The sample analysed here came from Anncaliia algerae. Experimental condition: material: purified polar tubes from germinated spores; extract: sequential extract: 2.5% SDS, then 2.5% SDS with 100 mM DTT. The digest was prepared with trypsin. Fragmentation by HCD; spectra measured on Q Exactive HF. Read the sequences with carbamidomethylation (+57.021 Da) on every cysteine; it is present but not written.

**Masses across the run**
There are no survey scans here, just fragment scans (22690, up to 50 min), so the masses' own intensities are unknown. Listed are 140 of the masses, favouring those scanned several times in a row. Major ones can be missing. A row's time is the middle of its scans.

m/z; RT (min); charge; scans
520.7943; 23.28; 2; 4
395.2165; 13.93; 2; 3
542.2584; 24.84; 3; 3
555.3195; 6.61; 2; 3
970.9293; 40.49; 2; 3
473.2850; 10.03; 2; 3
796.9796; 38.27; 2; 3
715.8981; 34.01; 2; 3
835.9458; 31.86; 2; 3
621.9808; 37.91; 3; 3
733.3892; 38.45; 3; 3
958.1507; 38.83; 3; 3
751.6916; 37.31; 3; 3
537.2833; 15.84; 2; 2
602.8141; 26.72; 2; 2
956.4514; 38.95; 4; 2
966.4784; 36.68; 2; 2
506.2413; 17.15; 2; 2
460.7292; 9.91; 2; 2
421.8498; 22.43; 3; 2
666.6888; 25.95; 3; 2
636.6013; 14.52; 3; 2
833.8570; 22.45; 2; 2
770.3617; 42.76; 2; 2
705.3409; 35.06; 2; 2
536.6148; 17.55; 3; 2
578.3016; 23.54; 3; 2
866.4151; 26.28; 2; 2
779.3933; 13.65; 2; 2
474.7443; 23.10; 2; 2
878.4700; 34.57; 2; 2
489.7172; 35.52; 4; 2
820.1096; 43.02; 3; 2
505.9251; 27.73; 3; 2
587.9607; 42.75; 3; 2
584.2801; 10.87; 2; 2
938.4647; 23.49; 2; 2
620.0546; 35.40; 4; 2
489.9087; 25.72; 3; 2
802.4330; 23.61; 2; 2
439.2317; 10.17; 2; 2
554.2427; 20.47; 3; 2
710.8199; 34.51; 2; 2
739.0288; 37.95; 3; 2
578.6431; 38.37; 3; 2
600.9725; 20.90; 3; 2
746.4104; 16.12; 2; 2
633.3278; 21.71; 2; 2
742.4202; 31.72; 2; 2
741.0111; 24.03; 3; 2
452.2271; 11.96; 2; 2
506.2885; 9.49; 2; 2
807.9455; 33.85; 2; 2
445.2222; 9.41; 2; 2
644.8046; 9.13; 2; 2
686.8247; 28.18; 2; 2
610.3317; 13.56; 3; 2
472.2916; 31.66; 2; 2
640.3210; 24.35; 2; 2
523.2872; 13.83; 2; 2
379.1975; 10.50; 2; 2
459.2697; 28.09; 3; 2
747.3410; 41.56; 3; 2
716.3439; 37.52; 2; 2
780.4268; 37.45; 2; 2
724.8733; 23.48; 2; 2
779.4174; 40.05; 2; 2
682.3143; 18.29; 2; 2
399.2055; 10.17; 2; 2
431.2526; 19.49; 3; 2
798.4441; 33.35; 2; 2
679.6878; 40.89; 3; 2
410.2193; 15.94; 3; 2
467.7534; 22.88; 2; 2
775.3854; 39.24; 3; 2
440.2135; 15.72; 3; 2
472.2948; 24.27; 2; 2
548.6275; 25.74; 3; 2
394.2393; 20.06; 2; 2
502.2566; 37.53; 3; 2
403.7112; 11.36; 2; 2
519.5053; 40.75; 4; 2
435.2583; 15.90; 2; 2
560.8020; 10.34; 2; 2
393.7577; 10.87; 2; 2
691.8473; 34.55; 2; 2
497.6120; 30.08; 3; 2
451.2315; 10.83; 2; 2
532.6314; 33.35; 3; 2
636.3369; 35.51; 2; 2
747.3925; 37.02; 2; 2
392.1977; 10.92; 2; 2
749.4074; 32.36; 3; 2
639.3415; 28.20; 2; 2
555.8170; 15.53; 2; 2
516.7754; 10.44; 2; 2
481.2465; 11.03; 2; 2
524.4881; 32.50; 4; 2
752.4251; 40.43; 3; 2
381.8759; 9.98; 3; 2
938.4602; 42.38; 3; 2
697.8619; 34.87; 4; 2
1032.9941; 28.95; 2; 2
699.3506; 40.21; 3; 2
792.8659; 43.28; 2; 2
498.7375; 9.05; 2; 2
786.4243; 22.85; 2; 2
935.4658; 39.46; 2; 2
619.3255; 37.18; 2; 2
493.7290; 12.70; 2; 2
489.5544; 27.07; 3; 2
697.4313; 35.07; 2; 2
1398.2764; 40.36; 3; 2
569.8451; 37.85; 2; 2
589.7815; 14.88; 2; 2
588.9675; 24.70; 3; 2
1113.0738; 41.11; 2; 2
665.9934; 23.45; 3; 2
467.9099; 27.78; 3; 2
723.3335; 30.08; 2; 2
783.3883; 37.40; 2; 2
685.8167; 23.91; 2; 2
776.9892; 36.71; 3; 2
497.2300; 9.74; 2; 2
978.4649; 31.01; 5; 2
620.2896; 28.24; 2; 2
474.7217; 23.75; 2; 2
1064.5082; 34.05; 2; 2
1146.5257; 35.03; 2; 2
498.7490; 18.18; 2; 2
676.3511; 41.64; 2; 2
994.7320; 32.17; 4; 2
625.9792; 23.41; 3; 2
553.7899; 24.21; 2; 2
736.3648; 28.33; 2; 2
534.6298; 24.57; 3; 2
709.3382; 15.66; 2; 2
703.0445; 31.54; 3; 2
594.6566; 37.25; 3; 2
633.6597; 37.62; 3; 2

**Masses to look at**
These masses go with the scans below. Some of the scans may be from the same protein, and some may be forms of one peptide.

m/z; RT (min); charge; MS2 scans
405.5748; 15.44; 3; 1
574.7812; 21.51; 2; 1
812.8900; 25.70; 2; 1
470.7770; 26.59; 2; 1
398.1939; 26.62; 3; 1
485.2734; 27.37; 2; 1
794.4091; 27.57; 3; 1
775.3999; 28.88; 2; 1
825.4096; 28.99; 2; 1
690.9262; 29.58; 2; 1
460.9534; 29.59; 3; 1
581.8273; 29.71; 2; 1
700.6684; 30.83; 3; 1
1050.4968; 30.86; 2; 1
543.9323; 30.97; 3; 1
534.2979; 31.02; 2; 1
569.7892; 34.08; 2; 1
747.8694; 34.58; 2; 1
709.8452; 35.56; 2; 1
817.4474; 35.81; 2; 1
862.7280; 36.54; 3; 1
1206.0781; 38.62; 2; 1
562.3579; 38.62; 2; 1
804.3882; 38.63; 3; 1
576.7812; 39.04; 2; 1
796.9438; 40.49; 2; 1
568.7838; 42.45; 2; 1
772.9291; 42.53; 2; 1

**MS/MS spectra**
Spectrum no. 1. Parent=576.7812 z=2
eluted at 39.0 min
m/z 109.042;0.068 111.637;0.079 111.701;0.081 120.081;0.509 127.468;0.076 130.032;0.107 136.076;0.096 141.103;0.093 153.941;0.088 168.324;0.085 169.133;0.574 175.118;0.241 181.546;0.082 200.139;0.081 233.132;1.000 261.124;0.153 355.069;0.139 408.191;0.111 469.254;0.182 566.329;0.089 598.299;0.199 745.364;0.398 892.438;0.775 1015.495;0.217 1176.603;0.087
Annotation: [(120.081, "immonium F"), (175.118, "y_1"), (233.132, "a_2"), (261.124, "b_2"), (408.191, "b_3"), (469.254, "y_3"), (598.299, "y_4"), (745.364, "y_5"), (892.438, "y_6")]
Peptide call: M[Oxidation]IFFEFFR
Probability: 99%

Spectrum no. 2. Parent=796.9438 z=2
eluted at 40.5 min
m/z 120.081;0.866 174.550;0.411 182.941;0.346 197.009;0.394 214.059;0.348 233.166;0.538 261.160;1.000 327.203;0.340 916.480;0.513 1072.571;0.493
Annotation: [(120.081, "immonium F"), (233.166, "a_2"), (261.160, "b_2"), (327.203, "LGVG internal"), (916.480, "y_10"), (1072.571, "y_12")]
Peptide call: FLFLGVGISGGELGAR
Probability: 60%

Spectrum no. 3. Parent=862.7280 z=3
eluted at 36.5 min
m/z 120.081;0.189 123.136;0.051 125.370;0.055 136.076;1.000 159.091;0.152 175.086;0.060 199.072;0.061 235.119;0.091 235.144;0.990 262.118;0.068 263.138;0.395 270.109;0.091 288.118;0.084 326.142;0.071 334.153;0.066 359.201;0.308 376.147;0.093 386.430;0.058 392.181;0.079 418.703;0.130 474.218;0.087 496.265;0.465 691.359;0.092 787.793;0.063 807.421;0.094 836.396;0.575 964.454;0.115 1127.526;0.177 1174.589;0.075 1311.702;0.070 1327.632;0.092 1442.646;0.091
Annotation: [(120.081, "immonium F"), (136.076, "immonium Y"), (159.091, "immonium W"), (235.119, "HP internal"), (235.144, "a_2"), (262.118, "NF internal"), (263.138, "b_2"), (270.109, "ESA-H2O internal"), (288.118, "ESA internal"), (334.153, "FW internal"), (359.201, "y_3"), (392.181, "b_3"), (418.703, "y_7²⁺"), (474.218, "y_8-NH3²⁺"), (496.265, "y_4"), (836.396, "y_7"), (964.454, "y_8"), (1127.526, "y_9"), (1327.632, "y_11"), (1442.646, "y_12")]
Peptide call: YVESAFWNFDSLYQPQDHPSR
Probability: 90%

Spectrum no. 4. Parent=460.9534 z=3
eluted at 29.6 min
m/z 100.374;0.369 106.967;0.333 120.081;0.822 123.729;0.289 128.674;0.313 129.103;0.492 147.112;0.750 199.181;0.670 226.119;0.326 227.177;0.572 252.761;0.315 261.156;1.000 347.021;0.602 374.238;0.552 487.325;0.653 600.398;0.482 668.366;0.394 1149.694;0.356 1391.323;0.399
Annotation: [(129.103, "y_1-H2O"), (147.112, "y_1"), (261.156, "y_2"), (374.238, "y_3"), (487.325, "y_4"), (600.398, "y_5"), (668.366, "b_6")]
Peptide call: EKDVPVLIILNK
Probability: 99%

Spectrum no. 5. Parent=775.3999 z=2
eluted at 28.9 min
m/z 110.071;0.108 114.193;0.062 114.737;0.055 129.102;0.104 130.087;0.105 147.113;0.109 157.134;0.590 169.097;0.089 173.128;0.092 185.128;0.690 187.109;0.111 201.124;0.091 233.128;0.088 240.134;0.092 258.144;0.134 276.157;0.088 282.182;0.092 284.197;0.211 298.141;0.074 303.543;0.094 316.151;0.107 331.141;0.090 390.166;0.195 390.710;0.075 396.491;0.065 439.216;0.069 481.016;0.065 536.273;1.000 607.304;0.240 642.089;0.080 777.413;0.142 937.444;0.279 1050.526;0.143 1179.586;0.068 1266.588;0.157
Annotation: [(129.102, "y_1-H2O"), (130.087, "y_1-NH3"), (147.113, "y_1"), (157.134, "a_2"), (169.097, "AP internal"), (185.128, "b_2"), (187.109, "VS internal"), (258.144, "y_2-H2O"), (276.157, "y_2"), (282.182, "LAP internal"), (284.197, "b_3"), (298.141, "VSE-H2O internal"), (316.151, "VSE internal"), (331.141, "ICG internal"), (390.166, "PYE internal"), (439.216, "y_3"), (536.273, "y_4"), (607.304, "y_5"), (777.413, "y_7"), (937.444, "y_8"), (1050.526, "y_9"), (1179.586, "y_10"), (1266.588, "y_11")]
Peptide call: AIVSEICGLAPYEK
Probability: 99%

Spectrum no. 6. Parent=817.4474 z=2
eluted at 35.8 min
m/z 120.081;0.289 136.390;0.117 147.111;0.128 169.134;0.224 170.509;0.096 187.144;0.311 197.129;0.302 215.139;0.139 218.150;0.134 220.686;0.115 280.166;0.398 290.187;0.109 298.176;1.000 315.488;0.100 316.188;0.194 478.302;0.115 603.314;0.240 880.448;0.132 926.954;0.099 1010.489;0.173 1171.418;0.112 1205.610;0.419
Annotation: [(120.081, "immonium F"), (147.111, "y_1"), (187.144, "a_2"), (197.129, "b_2-H2O"), (215.139, "b_2"), (218.150, "y_2"), (298.176, "b_3-H2O"), (316.188, "b_3"), (478.302, "y_4"), (603.314, "y_10²⁺"), (880.448, "y_7"), (1205.610, "y_10")]
Peptide call: ITTLPVECELFLAK
Probability: 99%

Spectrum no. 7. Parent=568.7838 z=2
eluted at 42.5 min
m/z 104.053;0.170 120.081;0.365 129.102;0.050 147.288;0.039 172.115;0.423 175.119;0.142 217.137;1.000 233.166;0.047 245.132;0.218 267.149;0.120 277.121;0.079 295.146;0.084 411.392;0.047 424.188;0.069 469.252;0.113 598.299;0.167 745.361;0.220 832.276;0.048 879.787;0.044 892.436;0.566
Compared with scan 1, the neutral mass is about 15.99 Da lighter. The peaks in common include that scan's y_1, y_3, y_4, y_5 and y_6. Moved by the same mass: that scan's b_2 to 245.132.
Annotation: [(104.053, "immonium M"), (120.081, "immonium F"), (175.119, "y_1"), (217.137, "a_2"), (245.132, "b_2"), (267.149, "FF-CO internal"), (277.121, "FE internal"), (295.146, "FF internal"), (424.188, "FFE internal"), (469.252, "y_3"), (598.299, "y_4"), (745.361, "y_5"), (892.436, "y_6")]
Peptide call: MIFFEFFR
Probability: 99%

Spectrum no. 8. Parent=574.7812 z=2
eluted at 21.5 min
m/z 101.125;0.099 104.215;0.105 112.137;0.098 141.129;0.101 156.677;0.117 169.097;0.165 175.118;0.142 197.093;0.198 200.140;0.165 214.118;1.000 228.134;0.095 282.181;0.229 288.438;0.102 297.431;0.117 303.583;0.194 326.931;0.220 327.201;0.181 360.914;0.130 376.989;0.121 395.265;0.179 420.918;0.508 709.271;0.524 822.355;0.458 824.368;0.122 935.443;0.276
Annotation: [(175.118, "y_1"), (197.093, "b_2-NH3"), (200.140, "NI-CO internal"), (214.118, "b_2"), (228.134, "NI internal"), (327.201, "b_3"), (709.271, "y_5"), (822.355, "y_6"), (935.443, "y_7")]
Peptide call: VNIINEMCR
Probability: 99%

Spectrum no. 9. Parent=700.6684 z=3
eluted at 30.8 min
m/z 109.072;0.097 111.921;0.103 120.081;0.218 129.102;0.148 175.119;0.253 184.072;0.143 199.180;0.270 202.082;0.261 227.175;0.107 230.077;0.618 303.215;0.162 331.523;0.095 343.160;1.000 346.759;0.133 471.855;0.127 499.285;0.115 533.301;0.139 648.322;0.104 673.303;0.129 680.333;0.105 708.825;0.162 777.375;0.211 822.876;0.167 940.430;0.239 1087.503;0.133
Annotation: [(120.081, "immonium F"), (175.119, "y_1"), (199.180, "LI-CO internal"), (202.082, "a_2"), (227.175, "LI internal"), (230.077, "b_2"), (303.215, "y_2"), (343.160, "b_3"), (533.301, "y_4"), (648.322, "y_5"), (673.303, "y_11²⁺"), (708.825, "y_12²⁺"), (777.375, "y_6"), (822.876, "y_14²⁺"), (940.430, "y_7"), (1087.503, "y_8")]
Peptide call: NDLIIDAGNSFYEDTEKR
Probability: 99%

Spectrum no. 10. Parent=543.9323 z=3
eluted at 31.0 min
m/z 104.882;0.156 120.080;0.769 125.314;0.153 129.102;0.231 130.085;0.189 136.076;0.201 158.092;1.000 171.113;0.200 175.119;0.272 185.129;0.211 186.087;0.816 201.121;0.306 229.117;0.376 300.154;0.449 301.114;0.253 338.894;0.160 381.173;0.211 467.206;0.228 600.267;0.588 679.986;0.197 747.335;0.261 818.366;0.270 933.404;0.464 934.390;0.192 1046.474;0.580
Annotation: [(120.080, "immonium F"), (158.092, "a_2"), (171.113, "AV internal"), (175.119, "y_1"), (185.129, "LA internal"), (186.087, "b_2"), (201.121, "DL-CO internal"), (229.117, "DL internal"), (300.154, "ADL internal"), (301.114, "b_3"), (467.206, "y_8²⁺"), (600.267, "y_5"), (747.335, "y_6"), (818.366, "y_7"), (933.404, "y_8"), (1046.474, "y_9")]
Peptide call: NADLAVLDAFGCAHR
Probability: 99%

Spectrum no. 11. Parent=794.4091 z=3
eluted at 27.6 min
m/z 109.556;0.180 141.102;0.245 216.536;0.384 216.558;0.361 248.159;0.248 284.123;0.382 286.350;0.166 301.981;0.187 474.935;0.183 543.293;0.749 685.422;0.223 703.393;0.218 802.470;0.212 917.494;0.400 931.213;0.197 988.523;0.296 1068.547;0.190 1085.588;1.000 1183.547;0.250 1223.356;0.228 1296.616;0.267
Annotation: [(543.293, "b_5-H2O"), (917.494, "b_17-NH3²⁺"), (1085.588, "y_10"), (1183.547, "b_10"), (1296.616, "b_11")]
Peptide call: GIRFSDFQMTLSGILLAFSFM
Probability: 25%

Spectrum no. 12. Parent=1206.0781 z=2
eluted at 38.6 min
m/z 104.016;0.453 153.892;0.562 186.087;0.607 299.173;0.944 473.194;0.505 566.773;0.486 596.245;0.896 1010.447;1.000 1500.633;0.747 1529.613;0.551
Annotation: [(186.087, "b_2"), (299.173, "b_3"), (596.245, "y_5"), (1010.447, "y_9"), (1500.633, "y_13")]
Peptide call: NAITGLEVLDFNNTEALCSSSR
Probability: 60%

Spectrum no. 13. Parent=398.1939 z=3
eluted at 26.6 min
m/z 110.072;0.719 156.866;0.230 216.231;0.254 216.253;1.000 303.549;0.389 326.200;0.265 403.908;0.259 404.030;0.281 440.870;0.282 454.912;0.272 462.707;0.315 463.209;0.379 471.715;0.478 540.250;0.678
Annotation: [(110.072, "immonium H"), (462.707, "y_8-H2O²⁺"), (463.209, "y_8-NH3²⁺"), (471.715, "y_8²⁺"), (540.250, "b_5")]
Peptide call: LHSSDIKDMF
Probability: 40%

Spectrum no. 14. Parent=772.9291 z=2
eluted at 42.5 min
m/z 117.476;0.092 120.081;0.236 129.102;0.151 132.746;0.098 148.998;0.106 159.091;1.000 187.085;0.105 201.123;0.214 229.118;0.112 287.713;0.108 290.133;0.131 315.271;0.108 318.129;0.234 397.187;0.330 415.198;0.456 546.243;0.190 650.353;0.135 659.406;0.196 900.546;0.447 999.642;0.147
Annotation: [(129.102, "y_1-H2O"), (159.091, "immonium W"), (201.123, "a_2"), (229.118, "b_2"), (290.133, "WM-CO internal"), (318.129, "WM internal"), (397.187, "b_3-H2O"), (415.198, "b_3"), (546.243, "b_4"), (650.353, "y_12-NH3²⁺"), (659.406, "y_6"), (900.546, "y_9")]
Peptide call: EVWMVGALANTILK
Probability: 90%

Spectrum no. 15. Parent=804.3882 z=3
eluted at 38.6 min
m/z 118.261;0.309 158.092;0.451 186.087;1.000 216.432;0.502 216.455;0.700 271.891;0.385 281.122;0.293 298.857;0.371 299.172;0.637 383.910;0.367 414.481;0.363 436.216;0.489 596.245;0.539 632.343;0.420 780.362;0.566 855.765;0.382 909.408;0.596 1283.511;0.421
Annotation: [(158.092, "a_2"), (186.087, "b_2"), (299.172, "b_3"), (436.216, "y_4"), (596.245, "y_5"), (780.362, "y_7"), (909.408, "y_8")]
Peptide call: NAITGLEVLDFNNTEALCSSSR
Probability: 90%

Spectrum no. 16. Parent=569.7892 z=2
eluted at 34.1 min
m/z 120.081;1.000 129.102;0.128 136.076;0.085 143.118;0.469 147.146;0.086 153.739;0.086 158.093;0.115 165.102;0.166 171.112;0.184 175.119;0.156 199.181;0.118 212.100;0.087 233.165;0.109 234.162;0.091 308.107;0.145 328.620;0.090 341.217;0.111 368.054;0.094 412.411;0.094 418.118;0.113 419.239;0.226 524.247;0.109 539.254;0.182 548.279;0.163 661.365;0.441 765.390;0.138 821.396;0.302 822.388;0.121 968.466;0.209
Annotation: [(120.081, "immonium F"), (143.118, "a_2"), (158.093, "y_1-NH3"), (171.112, "b_2"), (175.119, "y_1"), (308.107, "FC internal"), (419.239, "y_3"), (548.279, "y_4"), (661.365, "y_5"), (821.396, "y_6"), (968.466, "y_7")]
Peptide call: GIFCIEPFR
Probability: 99%

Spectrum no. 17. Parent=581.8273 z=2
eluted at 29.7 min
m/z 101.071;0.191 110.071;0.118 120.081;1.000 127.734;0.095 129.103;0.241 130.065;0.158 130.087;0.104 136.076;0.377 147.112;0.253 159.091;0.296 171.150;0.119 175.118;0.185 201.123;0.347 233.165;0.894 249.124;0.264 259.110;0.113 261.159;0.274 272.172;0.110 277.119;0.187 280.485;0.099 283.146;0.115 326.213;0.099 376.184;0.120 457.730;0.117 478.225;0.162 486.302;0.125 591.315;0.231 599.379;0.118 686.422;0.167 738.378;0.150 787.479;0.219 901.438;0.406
Annotation: [(120.081, "immonium F"), (175.118, "y_1"), (249.124, "a_2"), (259.110, "b_2-H2O"), (272.172, "y_2"), (277.119, "b_2"), (376.184, "b_3"), (486.302, "y_4"), (599.379, "y_5"), (686.422, "y_6"), (787.479, "y_7")]
Peptide call: EFVTSLTLPR
Probability: 99%

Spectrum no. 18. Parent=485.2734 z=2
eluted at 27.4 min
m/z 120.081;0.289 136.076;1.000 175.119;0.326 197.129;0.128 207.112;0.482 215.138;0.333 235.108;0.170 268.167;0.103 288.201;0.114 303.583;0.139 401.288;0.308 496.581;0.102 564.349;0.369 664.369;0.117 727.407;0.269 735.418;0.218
Annotation: [(136.076, "immonium Y"), (175.119, "y_1"), (215.138, "a_2"), (288.201, "y_2"), (401.288, "y_3"), (564.349, "y_4"), (727.407, "y_5")]
Peptide call: EIYYLIR
Probability: 95%

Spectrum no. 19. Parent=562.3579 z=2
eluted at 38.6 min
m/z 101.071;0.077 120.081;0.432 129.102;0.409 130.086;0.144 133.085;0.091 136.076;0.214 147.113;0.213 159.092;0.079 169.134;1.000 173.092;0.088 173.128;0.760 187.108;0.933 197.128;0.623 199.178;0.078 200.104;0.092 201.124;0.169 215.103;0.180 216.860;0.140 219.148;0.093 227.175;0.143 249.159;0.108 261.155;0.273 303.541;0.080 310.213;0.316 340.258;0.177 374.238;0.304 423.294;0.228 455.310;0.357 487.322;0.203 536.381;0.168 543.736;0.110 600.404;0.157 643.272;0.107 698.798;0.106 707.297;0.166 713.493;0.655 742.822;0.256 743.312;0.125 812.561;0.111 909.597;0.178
Against scan 4, this peptide measures about 257.14 Da lighter. Recurring here: that scan's y_1, y_2, y_3, y_4 and y_5.
Annotation: [(129.102, "y_1-H2O"), (130.086, "y_1-NH3"), (147.113, "y_1"), (187.108, "a_2"), (215.103, "b_2"), (261.155, "y_2"), (310.213, "PVL internal"), (340.258, "LII internal"), (374.238, "y_3"), (423.294, "PVLI internal"), (455.310, "y_8²⁺"), (487.322, "y_4"), (536.381, "PVLII internal"), (600.404, "y_5"), (713.493, "y_6"), (812.561, "y_7")]
Peptide call: DVPVLIILNK
Probability: 99%

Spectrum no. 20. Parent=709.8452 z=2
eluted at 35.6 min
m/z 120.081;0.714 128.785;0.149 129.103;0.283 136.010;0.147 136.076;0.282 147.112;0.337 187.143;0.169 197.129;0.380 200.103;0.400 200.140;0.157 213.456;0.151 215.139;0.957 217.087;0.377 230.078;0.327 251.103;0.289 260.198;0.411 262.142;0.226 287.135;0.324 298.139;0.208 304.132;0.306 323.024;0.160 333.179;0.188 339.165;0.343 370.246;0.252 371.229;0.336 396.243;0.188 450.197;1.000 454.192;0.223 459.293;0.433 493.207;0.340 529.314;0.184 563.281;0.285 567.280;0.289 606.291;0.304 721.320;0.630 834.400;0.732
Annotation: [(129.103, "y_1-H2O"), (147.112, "y_1"), (215.139, "a_2"), (262.142, "y_2"), (333.179, "y_3"), (454.192, "b_4-H2O"), (493.207, "y_4"), (567.280, "b_5-H2O"), (606.291, "y_5"), (721.320, "y_6"), (834.400, "y_7")]
Peptide call: EIDNLLDLCADK
Probability: 99%

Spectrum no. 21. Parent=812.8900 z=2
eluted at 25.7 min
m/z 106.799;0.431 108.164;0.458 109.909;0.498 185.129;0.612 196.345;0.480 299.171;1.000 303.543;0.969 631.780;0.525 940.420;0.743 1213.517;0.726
Annotation: [(185.129, "b_2"), (299.171, "b_3"), (940.420, "y_9"), (1213.517, "y_12")]
Peptide call: ALNISADGSLCAYGGR
Probability: 90%

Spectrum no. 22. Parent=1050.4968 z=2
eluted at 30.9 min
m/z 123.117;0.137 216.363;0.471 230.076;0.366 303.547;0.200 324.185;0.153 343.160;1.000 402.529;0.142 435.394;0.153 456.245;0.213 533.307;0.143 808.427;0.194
The same neutral mass as scan 9, at another charge and at about the same time. Recurring here: scan 9's b_2, b_3 and y_4.
Annotation: [(230.076, "b_2"), (343.160, "b_3"), (456.245, "b_4"), (533.307, "y_4")]
Peptide call: NDLIIDAGNSFYEDTEKR
Probability: 60%

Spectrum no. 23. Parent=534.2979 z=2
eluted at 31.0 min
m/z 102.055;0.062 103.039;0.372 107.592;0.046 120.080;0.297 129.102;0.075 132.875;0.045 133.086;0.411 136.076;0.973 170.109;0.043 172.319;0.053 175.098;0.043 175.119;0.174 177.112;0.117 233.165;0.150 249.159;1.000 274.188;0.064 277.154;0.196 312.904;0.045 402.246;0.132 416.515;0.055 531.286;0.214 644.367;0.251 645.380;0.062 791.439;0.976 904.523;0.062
Annotation: [(102.055, "immonium E"), (120.080, "immonium F"), (136.076, "immonium Y"), (175.119, "y_1"), (249.159, "a_2"), (277.154, "b_2"), (402.246, "y_3"), (531.286, "y_4"), (644.367, "y_5"), (791.439, "y_6"), (904.523, "y_7")]
Peptide call: YIFLENLR
Probability: 99%

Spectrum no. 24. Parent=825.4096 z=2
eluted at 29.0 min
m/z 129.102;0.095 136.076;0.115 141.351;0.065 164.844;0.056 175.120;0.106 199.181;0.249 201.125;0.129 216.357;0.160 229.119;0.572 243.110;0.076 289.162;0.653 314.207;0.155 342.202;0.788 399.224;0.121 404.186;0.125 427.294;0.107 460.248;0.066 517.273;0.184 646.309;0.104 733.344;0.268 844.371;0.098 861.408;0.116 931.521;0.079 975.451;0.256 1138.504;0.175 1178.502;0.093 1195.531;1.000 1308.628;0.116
Annotation: [(136.076, "immonium Y"), (175.120, "y_1"), (201.125, "a_2"), (229.119, "b_2"), (243.110, "NQ internal"), (289.162, "y_2"), (314.207, "a_3"), (342.202, "b_3"), (399.224, "DLIG internal"), (404.186, "y_3"), (517.273, "y_4"), (646.309, "y_5"), (733.344, "y_6"), (844.371, "y_7-NH3"), (861.408, "y_7"), (975.451, "y_8"), (1138.504, "y_9"), (1178.502, "y_10-NH3"), (1195.531, "y_10"), (1308.628, "y_11")]
Peptide call: IDLIGYNQSEIDNR
Probability: 99%

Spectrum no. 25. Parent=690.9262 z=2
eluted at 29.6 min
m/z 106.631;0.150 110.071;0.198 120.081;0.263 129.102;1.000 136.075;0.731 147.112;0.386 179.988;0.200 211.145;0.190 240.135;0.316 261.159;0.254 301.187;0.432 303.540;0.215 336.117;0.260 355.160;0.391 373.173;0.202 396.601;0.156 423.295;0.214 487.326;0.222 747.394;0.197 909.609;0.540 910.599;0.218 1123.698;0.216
The same neutral mass as scan 4, in a different charge state and at about the same time. The peaks in common include scan 4's y_1, y_2 and y_4.
Annotation: [(129.102, "y_1-H2O"), (147.112, "y_1"), (240.135, "b_2-H2O"), (261.159, "y_2"), (355.160, "b_3-H2O"), (373.173, "b_3"), (423.295, "PVLI internal"), (487.326, "y_4"), (909.609, "y_8"), (1123.698, "y_10")]
Peptide call: EKDVPVLIILNK
Probability: 99%

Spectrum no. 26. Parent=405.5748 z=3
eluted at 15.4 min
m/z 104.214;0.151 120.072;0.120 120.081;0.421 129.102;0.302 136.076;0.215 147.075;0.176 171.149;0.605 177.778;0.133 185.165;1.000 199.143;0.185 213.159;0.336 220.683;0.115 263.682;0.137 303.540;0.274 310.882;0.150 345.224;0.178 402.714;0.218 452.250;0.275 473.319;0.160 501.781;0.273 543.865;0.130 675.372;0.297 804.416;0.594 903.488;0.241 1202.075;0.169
Annotation: [(171.149, "VV-CO internal"), (185.165, "a_2"), (199.143, "VV internal"), (213.159, "b_2"), (345.224, "y_3"), (402.714, "y_7²⁺"), (452.250, "y_8²⁺"), (473.319, "y_4"), (501.781, "y_9²⁺"), (675.372, "y_6"), (804.416, "y_7"), (903.488, "y_8")]
Peptide call: VIVVESDKIGR
Probability: 99%

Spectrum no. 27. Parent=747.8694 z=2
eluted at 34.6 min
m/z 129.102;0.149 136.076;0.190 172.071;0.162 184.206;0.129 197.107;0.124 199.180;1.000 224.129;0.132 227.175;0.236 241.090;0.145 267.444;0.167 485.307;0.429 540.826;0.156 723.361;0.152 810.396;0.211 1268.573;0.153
Annotation: [(129.102, "y_1-H2O"), (199.180, "a_2"), (227.175, "b_2"), (723.361, "y_6"), (810.396, "y_7"), (1268.573, "y_11")]
Peptide call: LIDDDLSSFDNLK
Probability: 90%

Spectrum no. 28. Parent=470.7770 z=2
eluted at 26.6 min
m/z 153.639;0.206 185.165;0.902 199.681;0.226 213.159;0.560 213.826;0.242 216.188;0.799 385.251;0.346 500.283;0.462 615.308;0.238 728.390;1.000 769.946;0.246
Annotation: [(185.165, "a_2"), (213.159, "b_2"), (385.251, "y_3"), (500.283, "y_4"), (615.308, "y_5"), (728.390, "y_6")]
Peptide call: LVIDDLPR
Probability: 99%

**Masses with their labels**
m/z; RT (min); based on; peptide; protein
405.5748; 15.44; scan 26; VIVVESDKIGR; Uncharacterized protein (A0A059F0T1)
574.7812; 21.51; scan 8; VNIINEMCR; Small GTP-binding protein domain (A0A059F213)
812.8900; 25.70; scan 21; ALNISADGSLCAYGGR; Uncharacterized protein (A0A059F0T1)
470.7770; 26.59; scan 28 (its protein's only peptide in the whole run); LVIDDLPR; RRM domain-containing protein (A0A059F5Q2) (rests on one peptide)
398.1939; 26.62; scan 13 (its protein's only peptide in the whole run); LHSSDIKDMF (only a guess); Anaphase-promoting complex subunit 4 WD40 domain-containing protein (A0A059F5V9), if the peptide is right (rests on one peptide)
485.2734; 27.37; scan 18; EIYYLIR; phenylalanine--tRNA ligase (A0A059F3A1)
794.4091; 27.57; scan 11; GIRFSDFQMTLSGILLAFSFM (only a guess); P-type ATPase A domain-containing protein (A0A059EZE5), if the peptide is right
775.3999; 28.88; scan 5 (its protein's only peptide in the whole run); AIVSEICGLAPYEK; 60S ribosomal protein L36 (A0A059F5K2) (rests on one peptide)
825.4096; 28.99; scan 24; IDLIGYNQSEIDNR; Small GTP-binding protein domain (A0A059F213)
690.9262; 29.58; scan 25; EKDVPVLIILNK; Small GTP-binding protein domain (A0A059F213)
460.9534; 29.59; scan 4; EKDVPVLIILNK; Small GTP-binding protein domain (A0A059F213)
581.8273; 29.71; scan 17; EFVTSLTLPR; 6-phosphogluconate dehydrogenase, decarboxylating (A0A059EW14)
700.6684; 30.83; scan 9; NDLIIDAGNSFYEDTEKR; 6-phosphogluconate dehydrogenase, decarboxylating (A0A059EW14)
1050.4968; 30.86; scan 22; NDLIIDAGNSFYEDTEKR (uncertain); 6-phosphogluconate dehydrogenase, decarboxylating (A0A059EW14), if the peptide is right
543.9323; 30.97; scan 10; NADLAVLDAFGCAHR; Phosphoglycerate kinase (A0A059F261)
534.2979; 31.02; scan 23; YIFLENLR; Phosphoglycerate kinase (A0A059F261)
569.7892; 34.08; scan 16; GIFCIEPFR; P-type ATPase A domain-containing protein (A0A059EZE5)
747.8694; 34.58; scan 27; LIDDDLSSFDNLK; P-type ATPase A domain-containing protein (A0A059EZE5)
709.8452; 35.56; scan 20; EIDNLLDLCADK; Uncharacterized protein (A0A059EXM5)
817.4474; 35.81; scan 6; ITTLPVECELFLAK; Uncharacterized protein (A0A059EXM5)
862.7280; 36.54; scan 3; YVESAFWNFDSLYQPQDHPSR; phenylalanine--tRNA ligase (A0A059F3A1)
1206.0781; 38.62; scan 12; NAITGLEVLDFNNTEALCSSSR (uncertain); Uncharacterized protein (A0A059F0T1), if the peptide is right
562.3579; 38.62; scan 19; DVPVLIILNK; Small GTP-binding protein domain (A0A059F213)
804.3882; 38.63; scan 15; NAITGLEVLDFNNTEALCSSSR; Uncharacterized protein (A0A059F0T1)
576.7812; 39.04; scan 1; M[Oxidation]IFFEFFR; Uncharacterized protein (A0A059F0T1)
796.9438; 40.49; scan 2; FLFLGVGISGGELGAR (uncertain); 6-phosphogluconate dehydrogenase, decarboxylating (A0A059EW14), if the peptide is right
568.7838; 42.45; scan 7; MIFFEFFR; Uncharacterized protein (A0A059F0T1)
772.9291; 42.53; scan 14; EVWMVGALANTILK; Phosphoglycerate kinase (A0A059F261)

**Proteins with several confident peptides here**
- Scans 1, 7, 15, 21 and 26: 4 peptides of Uncharacterized protein (H312_01885, A0A059F0T1). These scans cover residues 18-39, 77-87, 210-225 and 314-321 of its 323 residues. Scan 12 may belong here too.
- Scans 3 and 18: 2 peptides of phenylalanine--tRNA ligase (H312_00853, A0A059F3A1). These scans cover residues 142-148 and 221-241 of its 516 residues.
- Scans 4, 8, 19, 24 and 25: 4 peptides of Small GTP-binding protein domain (H312_01419, A0A059F213). These scans cover residues 114-148 of its 192 residues.
- Scans 6 and 20: 2 peptides of Uncharacterized protein (H312_03004, A0A059EXM5). These scans cover residues 75-88 and 157-168 of its 396 residues.
- Scans 9 and 17: 2 peptides of 6-phosphogluconate dehydrogenase, decarboxylating (H312_03375, A0A059EW14). These scans cover residues 58-67 and 93-110 of its 457 residues. Scans 2 and 22 may belong here too.
- Scans 10, 14 and 23: 3 peptides of Phosphoglycerate kinase (H312_01407, A0A059F261). These scans cover residues 102-109, 125-139 and 195-208 of its 361 residues.
- Scans 16 and 27: 2 peptides of P-type ATPase A domain-containing protein (H312_02498, A0A059EZE5). These scans cover residues 426-434 and 518-530 of its 1039 residues. Scan 11 may belong here too.